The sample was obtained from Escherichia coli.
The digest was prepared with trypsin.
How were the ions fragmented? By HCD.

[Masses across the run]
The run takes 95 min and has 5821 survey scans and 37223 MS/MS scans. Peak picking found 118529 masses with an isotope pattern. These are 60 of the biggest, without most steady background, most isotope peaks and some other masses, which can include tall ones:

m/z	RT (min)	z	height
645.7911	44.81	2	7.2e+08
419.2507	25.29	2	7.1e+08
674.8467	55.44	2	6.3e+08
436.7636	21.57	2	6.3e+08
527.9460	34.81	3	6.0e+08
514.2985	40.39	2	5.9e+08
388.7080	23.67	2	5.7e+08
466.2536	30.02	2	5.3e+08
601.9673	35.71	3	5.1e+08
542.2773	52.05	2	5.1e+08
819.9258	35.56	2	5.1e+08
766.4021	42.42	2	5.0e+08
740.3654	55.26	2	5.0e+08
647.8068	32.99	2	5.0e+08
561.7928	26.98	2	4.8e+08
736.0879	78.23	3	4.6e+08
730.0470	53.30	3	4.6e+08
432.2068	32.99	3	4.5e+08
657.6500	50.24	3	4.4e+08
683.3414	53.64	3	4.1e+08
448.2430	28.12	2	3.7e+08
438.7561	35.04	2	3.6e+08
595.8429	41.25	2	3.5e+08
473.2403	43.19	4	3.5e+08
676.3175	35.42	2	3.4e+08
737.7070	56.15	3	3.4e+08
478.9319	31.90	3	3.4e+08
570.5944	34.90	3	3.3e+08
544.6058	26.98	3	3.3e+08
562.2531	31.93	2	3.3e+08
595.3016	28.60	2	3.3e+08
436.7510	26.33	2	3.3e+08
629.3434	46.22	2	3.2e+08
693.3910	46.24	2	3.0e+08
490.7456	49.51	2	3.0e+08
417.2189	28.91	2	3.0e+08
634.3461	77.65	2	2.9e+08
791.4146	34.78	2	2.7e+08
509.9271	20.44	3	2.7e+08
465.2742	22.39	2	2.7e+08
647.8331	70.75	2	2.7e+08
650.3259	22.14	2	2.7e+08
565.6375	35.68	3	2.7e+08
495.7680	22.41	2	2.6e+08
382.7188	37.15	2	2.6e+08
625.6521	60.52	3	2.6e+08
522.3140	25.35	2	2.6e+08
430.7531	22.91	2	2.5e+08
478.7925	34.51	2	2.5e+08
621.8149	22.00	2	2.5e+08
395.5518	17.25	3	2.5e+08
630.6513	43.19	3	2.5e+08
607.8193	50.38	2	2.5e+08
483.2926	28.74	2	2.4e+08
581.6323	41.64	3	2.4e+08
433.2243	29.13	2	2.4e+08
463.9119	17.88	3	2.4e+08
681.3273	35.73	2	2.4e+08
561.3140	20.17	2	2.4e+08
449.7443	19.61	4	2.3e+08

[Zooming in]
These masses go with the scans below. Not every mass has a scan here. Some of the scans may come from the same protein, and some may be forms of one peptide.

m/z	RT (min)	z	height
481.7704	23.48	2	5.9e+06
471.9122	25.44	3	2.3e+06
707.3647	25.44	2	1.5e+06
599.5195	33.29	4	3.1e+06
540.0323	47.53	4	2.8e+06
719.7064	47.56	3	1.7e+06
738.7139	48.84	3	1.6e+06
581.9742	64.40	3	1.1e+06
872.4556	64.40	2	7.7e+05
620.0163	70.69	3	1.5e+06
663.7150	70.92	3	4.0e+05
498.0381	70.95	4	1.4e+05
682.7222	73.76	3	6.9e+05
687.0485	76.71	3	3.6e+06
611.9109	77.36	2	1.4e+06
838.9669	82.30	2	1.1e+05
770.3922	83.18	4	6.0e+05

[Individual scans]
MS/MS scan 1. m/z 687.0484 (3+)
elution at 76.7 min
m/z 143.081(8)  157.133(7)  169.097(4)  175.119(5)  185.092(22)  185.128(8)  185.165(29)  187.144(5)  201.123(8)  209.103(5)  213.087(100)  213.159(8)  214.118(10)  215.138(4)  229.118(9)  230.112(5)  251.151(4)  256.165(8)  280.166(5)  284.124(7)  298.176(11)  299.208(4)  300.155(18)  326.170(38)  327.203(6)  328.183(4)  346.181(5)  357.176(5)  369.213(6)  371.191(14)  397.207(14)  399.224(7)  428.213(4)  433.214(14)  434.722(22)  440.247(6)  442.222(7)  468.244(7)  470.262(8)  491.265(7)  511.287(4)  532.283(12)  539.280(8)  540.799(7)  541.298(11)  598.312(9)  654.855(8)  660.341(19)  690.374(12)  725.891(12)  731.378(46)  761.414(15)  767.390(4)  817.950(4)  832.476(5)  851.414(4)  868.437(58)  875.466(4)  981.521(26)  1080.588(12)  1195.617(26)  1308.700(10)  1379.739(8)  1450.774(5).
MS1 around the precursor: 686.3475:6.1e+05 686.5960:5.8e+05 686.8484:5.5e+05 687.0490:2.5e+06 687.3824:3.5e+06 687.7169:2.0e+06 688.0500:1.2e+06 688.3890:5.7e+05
Call: VLPDIAAAIDVIHAQVSGGGR (confident)
Identified fragments:
m/z 143.081(8) [internal AA]  157.133(7) [internal IA-28]  169.097(4) [n/a]  175.119(5) [y1]  185.092(22) [internal PD-28]  185.128(8) [internal IA]  185.165(29) [a2]  187.144(5) [n/a]  201.123(8) [internal DI-28]  209.103(5) [internal HA]  213.087(100) [internal PD]  213.159(8) [b2]  214.118(10) [internal AAA]  215.138(4) [n/a]  229.118(9) [internal DI]  230.112(5) [n/a]  251.151(4) [internal IH]  256.165(8) [internal IAA]  280.166(5) [n/a]  284.124(7) [n/a]  298.176(11) [n/a]  299.208(4) [n/a]  300.155(18) [internal DIA]  326.170(38) [internal LPD]  327.203(6) [internal IAAA]  328.183(4) [n/a]  346.181(5) [y4]  357.176(5) [n/a]  369.213(6) [n/a]  371.191(14) [internal DIAA]  397.207(14) [internal PDIA]  399.224(7) [internal AIDV]  428.213(4) [n/a]  433.214(14) [y5]  434.722(22) [y9^2]  440.247(6) [n/a]  442.222(7) [n/a]  468.244(7) [internal PDIAA]  470.262(8) [n/a]  491.265(7) [y10^2]  511.287(4) [n/a]  532.283(12) [y6]  539.280(8) [internal PDIAAA]  540.799(7) [y11^2]  541.298(11) [n/a]  598.312(9) [y12^2]  654.855(8) [y13^2]  660.341(19) [y7]  690.374(12) [y14^2]  725.891(12) [y15^2]  731.378(46) [y8]  761.414(15) [y16^2]  767.390(4) [n/a]  817.950(4) [y17^2]  832.476(5) [n/a]  851.414(4) [y9-17]  868.437(58) [y9]  875.466(4) [y18^2]  981.521(26) [y10]  1080.588(12) [y11]  1195.617(26) [y12]  1308.700(10) [y13]  1379.739(8) [y14]  1450.774(5) [y15].

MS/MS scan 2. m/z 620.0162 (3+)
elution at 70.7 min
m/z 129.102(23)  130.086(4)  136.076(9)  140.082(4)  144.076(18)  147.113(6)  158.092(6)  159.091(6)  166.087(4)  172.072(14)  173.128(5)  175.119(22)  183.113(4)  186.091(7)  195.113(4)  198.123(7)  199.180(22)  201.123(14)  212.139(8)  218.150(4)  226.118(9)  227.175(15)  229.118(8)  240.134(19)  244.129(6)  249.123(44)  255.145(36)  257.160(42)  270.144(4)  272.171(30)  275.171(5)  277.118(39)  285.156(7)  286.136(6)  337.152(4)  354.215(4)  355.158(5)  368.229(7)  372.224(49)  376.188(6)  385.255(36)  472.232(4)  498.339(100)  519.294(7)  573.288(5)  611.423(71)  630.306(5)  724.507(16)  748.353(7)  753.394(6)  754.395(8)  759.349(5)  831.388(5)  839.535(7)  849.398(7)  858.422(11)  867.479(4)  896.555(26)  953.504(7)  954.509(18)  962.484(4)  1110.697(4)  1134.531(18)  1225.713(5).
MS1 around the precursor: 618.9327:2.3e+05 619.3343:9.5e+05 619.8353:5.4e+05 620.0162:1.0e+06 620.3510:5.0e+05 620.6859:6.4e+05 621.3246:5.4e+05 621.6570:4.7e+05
Call: FEVEKDTIGDIIILPR (confident)
Identified fragments:
m/z 129.102(23) [n/a]  130.086(4) [n/a]  136.076(9) [n/a]  140.082(4) [n/a]  144.076(18) [n/a]  147.113(6) [n/a]  158.092(6) [y1-17]  159.091(6) [n/a]  166.087(4) [n/a]  172.072(14) [n/a]  173.128(5) [n/a]  175.119(22) [y1]  183.113(4) [n/a]  186.091(7) [n/a]  195.113(4) [n/a]  198.123(7) [n/a]  199.180(22) [internal II-28]  201.123(14) [internal EV-28]  212.139(8) [n/a]  218.150(4) [n/a]  226.118(9) [n/a]  227.175(15) [internal II]  229.118(8) [internal EV]  240.134(19) [n/a]  244.129(6) [internal KD]  249.123(44) [a2]  255.145(36) [y2-17]  257.160(42) [n/a]  270.144(4) [n/a]  272.171(30) [y2]  275.171(5) [n/a]  277.118(39) [b2]  285.156(7) [n/a]  286.136(6) [n/a]  337.152(4) [n/a]  354.215(4) [n/a]  355.158(5) [n/a]  368.229(7) [y3-17]  372.224(49) [n/a]  376.188(6) [b3]  385.255(36) [y3]  472.232(4) [n/a]  498.339(100) [y4]  519.294(7) [n/a]  573.288(5) [n/a]  611.423(71) [y5]  630.306(5) [n/a]  724.507(16) [y6]  748.353(7) [b6]  753.394(6) [n/a]  754.395(8) [n/a]  759.349(5) [n/a]  831.388(5) [b7-18]  839.535(7) [y7]  849.398(7) [b7]  858.422(11) [n/a]  867.479(4) [n/a]  896.555(26) [y8]  953.504(7) [n/a]  954.509(18) [n/a]  962.484(4) [b8]  1110.697(4) [y10]  1134.531(18) [b10]  1225.713(5) [y11].

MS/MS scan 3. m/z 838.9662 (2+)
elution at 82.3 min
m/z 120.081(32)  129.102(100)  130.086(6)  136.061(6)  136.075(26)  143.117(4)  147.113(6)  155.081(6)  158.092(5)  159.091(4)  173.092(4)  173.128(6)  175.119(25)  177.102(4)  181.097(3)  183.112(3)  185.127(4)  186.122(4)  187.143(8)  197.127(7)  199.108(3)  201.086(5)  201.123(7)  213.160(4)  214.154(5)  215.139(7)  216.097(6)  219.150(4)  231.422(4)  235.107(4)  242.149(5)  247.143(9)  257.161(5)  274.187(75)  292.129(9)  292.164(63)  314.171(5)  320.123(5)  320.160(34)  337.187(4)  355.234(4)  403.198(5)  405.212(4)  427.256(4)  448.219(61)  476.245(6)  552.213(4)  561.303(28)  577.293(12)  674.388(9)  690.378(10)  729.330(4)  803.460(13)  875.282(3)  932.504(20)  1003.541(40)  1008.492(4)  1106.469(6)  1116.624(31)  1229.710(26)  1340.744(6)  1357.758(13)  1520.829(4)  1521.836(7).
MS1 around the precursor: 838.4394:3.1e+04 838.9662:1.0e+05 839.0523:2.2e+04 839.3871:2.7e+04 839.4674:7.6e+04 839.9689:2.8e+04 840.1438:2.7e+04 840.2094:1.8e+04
Call: [+57.0215]-VYQLLAELITSDVR (fairly confident)
Identified fragments:
m/z 120.081(32) [n/a]  129.102(100) [a1]  130.086(6) [n/a]  136.061(6) [n/a]  136.075(26) [imm Y]  143.117(4) [n/a]  147.113(6) [n/a]  155.081(6) [n/a]  158.092(5) [y1-17]  159.091(4) [n/a]  173.092(4) [internal AE-28]  173.128(6) [n/a]  175.119(25) [y1]  177.102(4) [n/a]  181.097(3) [n/a]  183.112(3) [n/a]  185.127(4) [internal LA]  186.122(4) [n/a]  187.143(8) [internal IT-28]  197.127(7) [internal IT-18]  199.108(3) [n/a]  201.086(5) [internal AE]  201.123(7) [n/a]  213.160(4) [n/a]  214.154(5) [internal QL-28]  215.139(7) [internal IT]  216.097(6) [n/a]  219.150(4) [n/a]  231.422(4) [n/a]  235.107(4) [n/a]  242.149(5) [internal QL]  247.143(9) [n/a]  257.161(5) [y2-17]  274.187(75) [y2]  292.129(9) [internal YQ]  292.164(63) [a2]  314.171(5) [internal LAE]  320.123(5) [n/a]  320.160(34) [b2]  337.187(4) [n/a]  355.234(4) [internal QLL]  403.198(5) [n/a]  405.212(4) [internal YQL]  427.256(4) [internal LLAE]  448.219(61) [b3]  476.245(6) [y4]  552.213(4) [n/a]  561.303(28) [b4]  577.293(12) [y5]  674.388(9) [b5]  690.378(10) [y6]  729.330(4) [n/a]  803.460(13) [y7]  875.282(3) [n/a]  932.504(20) [y8]  1003.541(40) [y9]  1008.492(4) [n/a]  1106.469(6) [n/a]  1116.624(31) [y10]  1229.710(26) [y11]  1340.744(6) [y12-17]  1357.758(13) [y12]  1520.829(4) [y13]  1521.836(7) [y13 M+1].

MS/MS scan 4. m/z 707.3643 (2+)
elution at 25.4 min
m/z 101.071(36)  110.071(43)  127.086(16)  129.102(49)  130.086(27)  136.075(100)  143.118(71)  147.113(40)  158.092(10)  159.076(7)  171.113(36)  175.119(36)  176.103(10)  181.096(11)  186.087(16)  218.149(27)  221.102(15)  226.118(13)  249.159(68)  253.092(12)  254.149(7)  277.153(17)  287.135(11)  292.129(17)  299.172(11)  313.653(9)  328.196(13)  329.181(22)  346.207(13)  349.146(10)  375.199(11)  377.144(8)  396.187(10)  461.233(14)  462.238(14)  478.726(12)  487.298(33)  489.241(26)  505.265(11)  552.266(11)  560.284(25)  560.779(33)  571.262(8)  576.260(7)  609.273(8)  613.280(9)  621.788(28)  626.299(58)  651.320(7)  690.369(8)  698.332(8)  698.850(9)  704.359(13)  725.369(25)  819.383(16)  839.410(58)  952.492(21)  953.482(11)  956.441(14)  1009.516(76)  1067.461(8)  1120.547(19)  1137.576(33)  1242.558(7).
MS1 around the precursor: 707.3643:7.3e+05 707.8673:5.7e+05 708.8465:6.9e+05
Call: LYQGINVHNAER (confident)
Identified fragments:
m/z 101.071(36) [imm Q]  110.071(43) [imm H]  127.086(16) [n/a]  129.102(49) [n/a]  130.086(27) [n/a]  136.075(100) [imm Y]  143.118(71) [internal GI-28]  147.113(40) [n/a]  158.092(10) [y1-17]  159.076(7) [n/a]  171.113(36) [internal GI]  175.119(36) [y1]  176.103(10) [n/a]  181.096(11) [n/a]  186.087(16) [internal QG]  218.149(27) [n/a]  221.102(15) [n/a]  226.118(13) [n/a]  249.159(68) [a2]  253.092(12) [n/a]  254.149(7) [n/a]  277.153(17) [b2]  287.135(11) [y2-17]  292.129(17) [internal YQ]  299.172(11) [internal QGI]  313.653(9) [n/a]  328.196(13) [n/a]  329.181(22) [n/a]  346.207(13) [n/a]  349.146(10) [n/a]  375.199(11) [y3]  377.144(8) [n/a]  396.187(10) [n/a]  461.233(14) [n/a]  462.238(14) [b4]  478.726(12) [n/a]  487.298(33) [n/a]  489.241(26) [y4]  505.265(11) [y9^2]  552.266(11) [n/a]  560.284(25) [y10-18^2]  560.779(33) [y10-17^2]  571.262(8) [n/a]  576.260(7) [n/a]  609.273(8) [y5-17]  613.280(9) [n/a]  621.788(28) [n/a]  626.299(58) [y5]  651.320(7) [n/a]  690.369(8) [n/a]  698.332(8) [n/a]  698.850(9) [parent-17^2]  704.359(13) [n/a]  725.369(25) [y6]  819.383(16) [n/a]  839.410(58) [y7]  952.492(21) [y8]  953.482(11) [n/a]  956.441(14) [n/a]  1009.516(76) [y9]  1067.461(8) [n/a]  1120.547(19) [y10-17]  1137.576(33) [y10]  1242.558(7) [n/a].

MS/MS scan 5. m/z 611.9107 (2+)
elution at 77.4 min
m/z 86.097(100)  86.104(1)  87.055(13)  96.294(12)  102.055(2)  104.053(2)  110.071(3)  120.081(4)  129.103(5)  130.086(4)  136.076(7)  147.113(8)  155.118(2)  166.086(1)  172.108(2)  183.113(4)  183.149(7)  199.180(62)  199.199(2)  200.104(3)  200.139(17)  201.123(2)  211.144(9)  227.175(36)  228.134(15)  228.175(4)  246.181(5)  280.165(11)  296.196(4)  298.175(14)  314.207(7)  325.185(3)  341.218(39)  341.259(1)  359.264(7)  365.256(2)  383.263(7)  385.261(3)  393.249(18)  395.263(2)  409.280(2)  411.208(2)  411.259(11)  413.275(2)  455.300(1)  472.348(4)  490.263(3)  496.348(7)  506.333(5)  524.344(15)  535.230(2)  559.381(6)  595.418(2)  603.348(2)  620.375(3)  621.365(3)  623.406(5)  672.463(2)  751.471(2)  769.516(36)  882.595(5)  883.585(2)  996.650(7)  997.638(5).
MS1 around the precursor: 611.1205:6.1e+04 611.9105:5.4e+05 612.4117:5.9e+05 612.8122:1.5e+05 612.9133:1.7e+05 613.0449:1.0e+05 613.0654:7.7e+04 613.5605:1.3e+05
Call: LLNLPLSILVK (confident)
Identified fragments:
m/z 86.097(100) [imm L/I]  86.104(1) [n/a]  87.055(13) [imm N]  96.294(12) [n/a]  102.055(2) [n/a]  104.053(2) [n/a]  110.071(3) [n/a]  120.081(4) [n/a]  129.103(5) [y1-18]  130.086(4) [y1-17]  136.076(7) [n/a]  147.113(8) [y1]  155.118(2) [n/a]  166.086(1) [n/a]  172.108(2) [n/a]  183.113(4) [internal LS-18]  183.149(7) [internal LP-28]  199.180(62) [a2]  199.199(2) [n/a]  200.104(3) [n/a]  200.139(17) [internal LN-28]  201.123(2) [internal LS]  211.144(9) [internal LP]  227.175(36) [b2]  228.134(15) [internal LN]  228.175(4) [n/a]  246.181(5) [y2]  280.165(11) [internal PLS-18]  296.196(4) [internal LSI-18]  298.175(14) [internal PLS]  314.207(7) [internal LSI]  325.185(3) [internal NLP]  341.218(39) [b3]  341.259(1) [n/a]  359.264(7) [y3]  365.256(2) [n/a]  383.263(7) [n/a]  385.261(3) [y7^2]  393.249(18) [n/a]  395.263(2) [n/a]  409.280(2) [n/a]  411.208(2) [n/a]  411.259(11) [internal LPLS]  413.275(2) [internal SILV]  455.300(1) [n/a]  472.348(4) [y4]  490.263(3) [n/a]  496.348(7) [n/a]  506.333(5) [n/a]  524.344(15) [internal PLSIL]  535.230(2) [n/a]  559.381(6) [y5]  595.418(2) [n/a]  603.348(2) [n/a]  620.375(3) [n/a]  621.365(3) [n/a]  623.406(5) [n/a]  672.463(2) [y6]  751.471(2) [b7]  769.516(36) [y7]  882.595(5) [y8]  883.585(2) [n/a]  996.650(7) [y9]  997.638(5) [n/a].

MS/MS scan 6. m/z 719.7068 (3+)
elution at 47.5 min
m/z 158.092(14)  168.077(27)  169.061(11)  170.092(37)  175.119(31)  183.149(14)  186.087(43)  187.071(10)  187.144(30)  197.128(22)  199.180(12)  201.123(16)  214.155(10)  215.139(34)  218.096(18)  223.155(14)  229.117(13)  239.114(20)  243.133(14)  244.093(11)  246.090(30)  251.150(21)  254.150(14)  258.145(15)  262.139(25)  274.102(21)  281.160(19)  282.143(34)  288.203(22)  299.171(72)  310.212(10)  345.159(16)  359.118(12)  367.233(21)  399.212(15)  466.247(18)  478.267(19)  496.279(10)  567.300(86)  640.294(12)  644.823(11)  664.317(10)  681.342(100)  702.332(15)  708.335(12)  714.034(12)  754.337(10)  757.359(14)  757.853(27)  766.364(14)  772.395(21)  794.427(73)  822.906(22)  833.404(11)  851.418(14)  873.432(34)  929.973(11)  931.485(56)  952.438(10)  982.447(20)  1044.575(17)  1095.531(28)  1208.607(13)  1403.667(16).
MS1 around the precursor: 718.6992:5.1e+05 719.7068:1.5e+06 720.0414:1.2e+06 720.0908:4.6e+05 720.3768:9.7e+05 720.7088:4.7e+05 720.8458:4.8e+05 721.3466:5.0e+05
Call: QGLITLQDDELHINPAHSR (confident)
Identified fragments:
m/z 158.092(14) [a2]  168.077(27) [b2-18]  169.061(11) [b2-17]  170.092(37) [n/a]  175.119(31) [y1]  183.149(14) [n/a]  186.087(43) [b2]  187.071(10) [n/a]  187.144(30) [internal IT-28]  197.128(22) [internal IT-18]  199.180(12) [n/a]  201.123(16) [n/a]  214.155(10) [n/a]  215.139(34) [internal IT]  218.096(18) [n/a]  223.155(14) [internal LH-28]  229.117(13) [n/a]  239.114(20) [n/a]  243.133(14) [internal EL]  244.093(11) [internal QD]  246.090(30) [n/a]  251.150(21) [internal LH]  254.150(14) [n/a]  258.145(15) [n/a]  262.139(25) [n/a]  274.102(21) [n/a]  281.160(19) [b3-18]  282.143(34) [b3-17]  288.203(22) [n/a]  299.171(72) [b3]  310.212(10) [n/a]  345.159(16) [n/a]  359.118(12) [internal QDD]  367.233(21) [n/a]  399.212(15) [y3]  466.247(18) [y8^2]  478.267(19) [n/a]  496.279(10) [b5-17]  567.300(86) [y5]  640.294(12) [n/a]  644.823(11) [y11^2]  664.317(10) [y6-17]  681.342(100) [y6]  702.332(15) [y12^2]  708.335(12) [n/a]  714.034(12) [parent-17^3]  754.337(10) [n/a]  757.359(14) [y13-18^2]  757.853(27) [y13-17^2]  766.364(14) [y13^2]  772.395(21) [n/a]  794.427(73) [y7]  822.906(22) [y14^2]  833.404(11) [n/a]  851.418(14) [n/a]  873.432(34) [y15^2]  929.973(11) [y16^2]  931.485(56) [y8]  952.438(10) [n/a]  982.447(20) [n/a]  1044.575(17) [y9]  1095.531(28) [b10-18]  1208.607(13) [b11-18]  1403.667(16) [y12].

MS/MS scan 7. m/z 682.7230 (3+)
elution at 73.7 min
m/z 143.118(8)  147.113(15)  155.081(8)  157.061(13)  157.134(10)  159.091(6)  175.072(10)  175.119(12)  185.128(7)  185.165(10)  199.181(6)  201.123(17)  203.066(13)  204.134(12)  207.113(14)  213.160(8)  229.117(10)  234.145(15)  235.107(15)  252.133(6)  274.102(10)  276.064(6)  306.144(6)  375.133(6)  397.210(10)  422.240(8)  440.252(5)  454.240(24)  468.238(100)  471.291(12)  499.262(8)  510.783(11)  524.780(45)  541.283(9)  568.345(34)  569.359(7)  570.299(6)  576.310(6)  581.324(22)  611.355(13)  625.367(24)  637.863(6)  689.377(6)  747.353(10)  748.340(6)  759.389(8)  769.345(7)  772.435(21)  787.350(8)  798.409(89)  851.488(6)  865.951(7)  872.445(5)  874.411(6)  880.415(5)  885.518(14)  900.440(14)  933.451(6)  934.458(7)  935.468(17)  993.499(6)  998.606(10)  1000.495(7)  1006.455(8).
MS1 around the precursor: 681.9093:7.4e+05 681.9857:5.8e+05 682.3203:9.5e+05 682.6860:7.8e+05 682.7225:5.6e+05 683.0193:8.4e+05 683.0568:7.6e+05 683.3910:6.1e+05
Call: [+57.0215]-LRGDALDHLLIFGPPGLGK (leaning)
Identified fragments:
m/z 143.118(8) [a1]  147.113(15) [y1]  155.081(8) [internal GP]  157.061(13) [n/a]  157.134(10) [internal AL-28]  159.091(6) [n/a]  175.072(10) [n/a]  175.119(12) [n/a]  185.128(7) [internal AL]  185.165(10) [n/a]  199.181(6) [n/a]  201.123(17) [internal LD-28]  203.066(13) [n/a]  204.134(12) [y2]  207.113(14) [n/a]  213.160(8) [n/a]  229.117(10) [internal LD]  234.145(15) [n/a]  235.107(15) [n/a]  252.133(6) [internal GPP]  274.102(10) [n/a]  276.064(6) [n/a]  306.144(6) [n/a]  375.133(6) [n/a]  397.210(10) [n/a]  422.240(8) [internal PPGLG]  440.252(5) [n/a]  454.240(24) [n/a]  468.238(100) [b8^2]  471.291(12) [y5]  499.262(8) [b4]  510.783(11) [n/a]  524.780(45) [b9^2]  541.283(9) [n/a]  568.345(34) [y6]  569.359(7) [n/a]  570.299(6) [b5]  576.310(6) [n/a]  581.324(22) [b10^2]  611.355(13) [n/a]  625.367(24) [y7]  637.863(6) [b11^2]  689.377(6) [n/a]  747.353(10) [n/a]  748.340(6) [n/a]  759.389(8) [n/a]  769.345(7) [n/a]  772.435(21) [y8]  787.350(8) [n/a]  798.409(89) [b7]  851.488(6) [n/a]  865.951(7) [n/a]  872.445(5) [n/a]  874.411(6) [n/a]  880.415(5) [n/a]  885.518(14) [y9]  900.440(14) [n/a]  933.451(6) [n/a]  934.458(7) [n/a]  935.468(17) [b8]  993.499(6) [n/a]  998.606(10) [y10]  1000.495(7) [n/a]  1006.455(8) [n/a].

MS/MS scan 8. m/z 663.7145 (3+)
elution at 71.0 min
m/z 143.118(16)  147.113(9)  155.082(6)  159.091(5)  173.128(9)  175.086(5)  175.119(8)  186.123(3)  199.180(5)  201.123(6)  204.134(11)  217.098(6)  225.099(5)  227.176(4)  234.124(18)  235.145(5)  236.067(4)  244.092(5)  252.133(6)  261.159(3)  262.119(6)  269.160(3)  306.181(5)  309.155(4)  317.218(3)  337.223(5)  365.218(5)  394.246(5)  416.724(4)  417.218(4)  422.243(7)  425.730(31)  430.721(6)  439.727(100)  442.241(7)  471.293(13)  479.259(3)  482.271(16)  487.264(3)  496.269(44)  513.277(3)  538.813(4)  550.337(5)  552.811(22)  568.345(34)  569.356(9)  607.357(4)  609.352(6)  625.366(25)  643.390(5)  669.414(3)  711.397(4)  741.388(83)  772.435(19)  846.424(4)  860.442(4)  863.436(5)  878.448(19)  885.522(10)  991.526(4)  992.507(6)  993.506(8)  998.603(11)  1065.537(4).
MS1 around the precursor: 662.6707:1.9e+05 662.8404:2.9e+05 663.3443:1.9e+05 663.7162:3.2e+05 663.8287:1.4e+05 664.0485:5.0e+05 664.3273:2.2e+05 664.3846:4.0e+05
Call: LRGDALDHLLIFGPPGLGK (confident)
Identified fragments:
m/z 143.118(16) [n/a]  147.113(9) [y1]  155.082(6) [internal GP]  159.091(5) [n/a]  173.128(9) [n/a]  175.086(5) [n/a]  175.119(8) [n/a]  186.123(3) [y2-18]  199.180(5) [internal LL-28]  201.123(6) [n/a]  204.134(11) [y2]  217.098(6) [n/a]  225.099(5) [n/a]  227.176(4) [internal LL]  234.124(18) [n/a]  235.145(5) [n/a]  236.067(4) [n/a]  244.092(5) [internal GDA]  252.133(6) [internal GPP]  261.159(3) [internal IF]  262.119(6) [n/a]  269.160(3) [n/a]  306.181(5) [n/a]  309.155(4) [internal GPPG]  317.218(3) [y3]  337.223(5) [n/a]  365.218(5) [internal PPGL]  394.246(5) [n/a]  416.724(4) [n/a]  417.218(4) [n/a]  422.243(7) [n/a]  425.730(31) [n/a]  430.721(6) [b8-18^2]  439.727(100) [b8^2]  442.241(7) [b4]  471.293(13) [y5]  479.259(3) [internal LDHL]  482.271(16) [n/a]  487.264(3) [b9-18^2]  496.269(44) [b9^2]  513.277(3) [b5]  538.813(4) [n/a]  550.337(5) [n/a]  552.811(22) [b10^2]  568.345(34) [y6]  569.356(9) [n/a]  607.357(4) [n/a]  609.352(6) [b11^2]  625.366(25) [y7]  643.390(5) [n/a]  669.414(3) [n/a]  711.397(4) [b13^2]  741.388(83) [b7]  772.435(19) [y8]  846.424(4) [n/a]  860.442(4) [b8-18]  863.436(5) [n/a]  878.448(19) [b8]  885.522(10) [y9]  991.526(4) [b9]  992.507(6) [n/a]  993.506(8) [n/a]  998.603(11) [y10]  1065.537(4) [n/a].

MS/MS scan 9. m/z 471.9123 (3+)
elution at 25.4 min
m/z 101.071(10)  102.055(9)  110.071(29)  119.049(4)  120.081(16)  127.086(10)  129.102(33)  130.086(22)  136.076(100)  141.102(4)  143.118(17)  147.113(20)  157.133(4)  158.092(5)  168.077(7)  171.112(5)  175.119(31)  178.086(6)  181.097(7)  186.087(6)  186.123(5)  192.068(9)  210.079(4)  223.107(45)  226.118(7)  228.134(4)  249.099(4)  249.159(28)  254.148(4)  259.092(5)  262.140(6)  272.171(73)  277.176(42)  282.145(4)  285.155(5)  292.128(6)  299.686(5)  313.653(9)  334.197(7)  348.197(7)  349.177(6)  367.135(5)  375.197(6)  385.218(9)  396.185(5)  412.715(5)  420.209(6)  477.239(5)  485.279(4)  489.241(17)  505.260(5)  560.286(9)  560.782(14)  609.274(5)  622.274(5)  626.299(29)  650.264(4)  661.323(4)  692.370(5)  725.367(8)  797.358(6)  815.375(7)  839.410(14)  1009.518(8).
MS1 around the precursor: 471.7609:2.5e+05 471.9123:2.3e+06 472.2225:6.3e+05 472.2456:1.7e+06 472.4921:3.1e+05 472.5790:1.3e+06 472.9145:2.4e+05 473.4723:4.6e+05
Same neutral mass as scan 4, in a different charge state and at about the same time. Recurring here: scan 4's y1, y3, y4, y5, y6, y7, y9 and y9^2.
Call: LYQGINVHNAER (confident)
Identified fragments:
m/z 101.071(10) [imm Q]  102.055(9) [imm E]  110.071(29) [imm H]  119.049(4) [n/a]  120.081(16) [n/a]  127.086(10) [n/a]  129.102(33) [n/a]  130.086(22) [n/a]  136.076(100) [imm Y]  141.102(4) [n/a]  143.118(17) [n/a]  147.113(20) [n/a]  157.133(4) [n/a]  158.092(5) [y1-17]  168.077(7) [n/a]  171.112(5) [n/a]  175.119(31) [y1]  178.086(6) [n/a]  181.097(7) [n/a]  186.087(6) [n/a]  186.123(5) [n/a]  192.068(9) [n/a]  210.079(4) [n/a]  223.107(45) [n/a]  226.118(7) [n/a]  228.134(4) [n/a]  249.099(4) [n/a]  249.159(28) [a2]  254.148(4) [n/a]  259.092(5) [n/a]  262.140(6) [n/a]  272.171(73) [n/a]  277.176(42) [n/a]  282.145(4) [n/a]  285.155(5) [internal GIN]  292.128(6) [n/a]  299.686(5) [n/a]  313.653(9) [y5^2]  334.197(7) [n/a]  348.197(7) [n/a]  349.177(6) [n/a]  367.135(5) [n/a]  375.197(6) [y3]  385.218(9) [n/a]  396.185(5) [n/a]  412.715(5) [n/a]  420.209(6) [y7^2]  477.239(5) [n/a]  485.279(4) [n/a]  489.241(17) [y4]  505.260(5) [y9^2]  560.286(9) [y10-18^2]  560.782(14) [y10-17^2]  609.274(5) [y5-17]  622.274(5) [n/a]  626.299(29) [y5]  650.264(4) [n/a]  661.323(4) [n/a]  692.370(5) [n/a]  725.367(8) [y6]  797.358(6) [n/a]  815.375(7) [n/a]  839.410(14) [y7]  1009.518(8) [y9].

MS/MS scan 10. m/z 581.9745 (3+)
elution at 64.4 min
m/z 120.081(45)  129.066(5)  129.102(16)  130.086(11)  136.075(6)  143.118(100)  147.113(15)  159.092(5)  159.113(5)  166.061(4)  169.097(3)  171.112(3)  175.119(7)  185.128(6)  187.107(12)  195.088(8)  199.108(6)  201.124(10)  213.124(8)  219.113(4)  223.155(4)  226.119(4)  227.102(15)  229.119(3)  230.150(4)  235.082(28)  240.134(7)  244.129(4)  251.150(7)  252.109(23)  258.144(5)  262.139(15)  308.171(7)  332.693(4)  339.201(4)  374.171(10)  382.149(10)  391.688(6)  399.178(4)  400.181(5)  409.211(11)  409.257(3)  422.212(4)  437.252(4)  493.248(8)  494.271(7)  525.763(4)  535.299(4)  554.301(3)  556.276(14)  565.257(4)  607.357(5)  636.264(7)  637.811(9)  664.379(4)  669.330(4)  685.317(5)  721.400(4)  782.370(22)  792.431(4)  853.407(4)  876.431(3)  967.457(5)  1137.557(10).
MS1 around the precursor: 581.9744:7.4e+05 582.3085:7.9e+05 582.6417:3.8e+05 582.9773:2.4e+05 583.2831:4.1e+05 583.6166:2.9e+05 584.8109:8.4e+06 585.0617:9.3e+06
Call: [+57.0215]-LSVLHGINAPEFFDK (fairly confident)
Identified fragments:
m/z 120.081(45) [imm F]  129.066(5) [n/a]  129.102(16) [y1-18]  130.086(11) [y1-17]  136.075(6) [n/a]  143.118(100) [a1]  147.113(15) [y1]  159.092(5) [n/a]  159.113(5) [internal SV-28]  166.061(4) [n/a]  169.097(3) [internal AP]  171.112(3) [b1]  175.119(7) [n/a]  185.128(6) [n/a]  187.107(12) [internal SV]  195.088(8) [internal HG]  199.108(6) [internal PE-28]  201.124(10) [n/a]  213.124(8) [n/a]  219.113(4) [n/a]  223.155(4) [internal LH-28]  226.119(4) [n/a]  227.102(15) [internal PE]  229.119(3) [n/a]  230.150(4) [a2]  235.082(28) [n/a]  240.134(7) [b2-18]  244.129(4) [y2-18]  251.150(7) [internal LH]  252.109(23) [n/a]  258.144(5) [b2]  262.139(15) [y2]  308.171(7) [internal LHG]  332.693(4) [b6^2]  339.201(4) [b3-18]  374.171(10) [internal PEF]  382.149(10) [n/a]  391.688(6) [y6^2]  399.178(4) [n/a]  400.181(5) [n/a]  409.211(11) [y3]  409.257(3) [n/a]  422.212(4) [internal HGIN]  437.252(4) [b8-18^2]  493.248(8) [n/a]  494.271(7) [n/a]  525.763(4) [n/a]  535.299(4) [n/a]  554.301(3) [n/a]  556.276(14) [y4]  565.257(4) [n/a]  607.357(5) [b5]  636.264(7) [internal PEFFD]  637.811(9) [y11^2]  664.379(4) [b6]  669.330(4) [n/a]  685.317(5) [y5]  721.400(4) [n/a]  782.370(22) [y6]  792.431(4) [n/a]  853.407(4) [y7]  876.431(3) [n/a]  967.457(5) [y8]  1137.557(10) [y10].

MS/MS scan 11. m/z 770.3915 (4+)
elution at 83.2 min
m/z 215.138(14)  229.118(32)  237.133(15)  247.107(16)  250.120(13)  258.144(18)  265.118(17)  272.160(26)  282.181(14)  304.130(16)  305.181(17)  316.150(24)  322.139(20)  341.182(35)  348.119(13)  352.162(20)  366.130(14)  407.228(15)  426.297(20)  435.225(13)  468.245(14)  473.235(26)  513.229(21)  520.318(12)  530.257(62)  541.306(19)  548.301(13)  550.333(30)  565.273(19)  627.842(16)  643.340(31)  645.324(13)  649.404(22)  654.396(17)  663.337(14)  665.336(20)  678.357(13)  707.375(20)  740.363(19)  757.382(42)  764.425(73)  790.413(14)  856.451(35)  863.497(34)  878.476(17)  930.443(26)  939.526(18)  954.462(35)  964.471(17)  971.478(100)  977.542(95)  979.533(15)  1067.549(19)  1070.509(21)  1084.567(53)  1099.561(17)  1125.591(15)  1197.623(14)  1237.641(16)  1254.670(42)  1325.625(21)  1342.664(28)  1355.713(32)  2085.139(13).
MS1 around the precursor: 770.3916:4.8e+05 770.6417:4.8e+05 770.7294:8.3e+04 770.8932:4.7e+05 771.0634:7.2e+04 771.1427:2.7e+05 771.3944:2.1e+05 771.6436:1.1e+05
Call: no reliable match

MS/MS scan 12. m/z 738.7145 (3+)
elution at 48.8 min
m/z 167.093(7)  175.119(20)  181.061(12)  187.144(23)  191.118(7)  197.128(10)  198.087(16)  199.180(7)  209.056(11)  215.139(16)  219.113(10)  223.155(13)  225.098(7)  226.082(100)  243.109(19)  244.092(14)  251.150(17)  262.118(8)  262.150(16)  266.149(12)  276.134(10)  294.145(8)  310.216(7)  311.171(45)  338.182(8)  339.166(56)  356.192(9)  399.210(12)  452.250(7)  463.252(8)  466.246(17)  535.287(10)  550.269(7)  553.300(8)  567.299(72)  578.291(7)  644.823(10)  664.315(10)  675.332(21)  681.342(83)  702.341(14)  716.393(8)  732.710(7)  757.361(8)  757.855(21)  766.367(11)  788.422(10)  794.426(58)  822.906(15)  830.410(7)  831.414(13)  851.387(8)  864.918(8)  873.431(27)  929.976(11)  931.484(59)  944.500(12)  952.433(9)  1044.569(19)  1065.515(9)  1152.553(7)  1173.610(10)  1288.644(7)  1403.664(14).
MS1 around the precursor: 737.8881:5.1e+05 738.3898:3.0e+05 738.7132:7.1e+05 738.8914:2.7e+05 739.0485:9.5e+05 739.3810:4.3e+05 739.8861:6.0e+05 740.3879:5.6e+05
Call: unknown

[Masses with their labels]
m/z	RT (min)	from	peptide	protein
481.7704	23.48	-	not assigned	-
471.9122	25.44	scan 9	LYQGINVHNAER	plsB
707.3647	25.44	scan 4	LYQGINVHNAER	plsB
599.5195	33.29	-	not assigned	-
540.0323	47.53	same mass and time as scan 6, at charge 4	QGLITLQDDELHINPAHSR	plsB
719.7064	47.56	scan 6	QGLITLQDDELHINPAHSR	plsB
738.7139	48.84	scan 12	not assigned	-
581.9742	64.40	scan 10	[+57.0215]-LSVLHGINAPEFFDK	plsB
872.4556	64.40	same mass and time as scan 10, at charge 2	[+57.0215]-LSVLHGINAPEFFDK	plsB
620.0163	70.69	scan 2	FEVEKDTIGDIIILPR	plsB
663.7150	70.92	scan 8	LRGDALDHLLIFGPPGLGK	ruvB
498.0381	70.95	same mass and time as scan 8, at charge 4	LRGDALDHLLIFGPPGLGK	ruvB
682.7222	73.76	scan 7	[+57.0215]-LRGDALDHLLIFGPPGLGK (uncertain)	ruvB, if the peptide is right
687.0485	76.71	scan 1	VLPDIAAAIDVIHAQVSGGGR	murQ
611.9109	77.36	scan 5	LLNLPLSILVK	plsB
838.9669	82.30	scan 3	[+57.0215]-VYQLLAELITSDVR	plsB
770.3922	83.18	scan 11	not assigned	-

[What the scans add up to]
- Scans 2, 3, 4, 5, 6, 9 and 10: 6 peptides of Glycerol-3-phosphate acyltransferase (plsB, P0A7A7). These scans cover residues 11-21, 278-289, 585-600, 676-694, 739-753 and 783-796 of its 807 residues.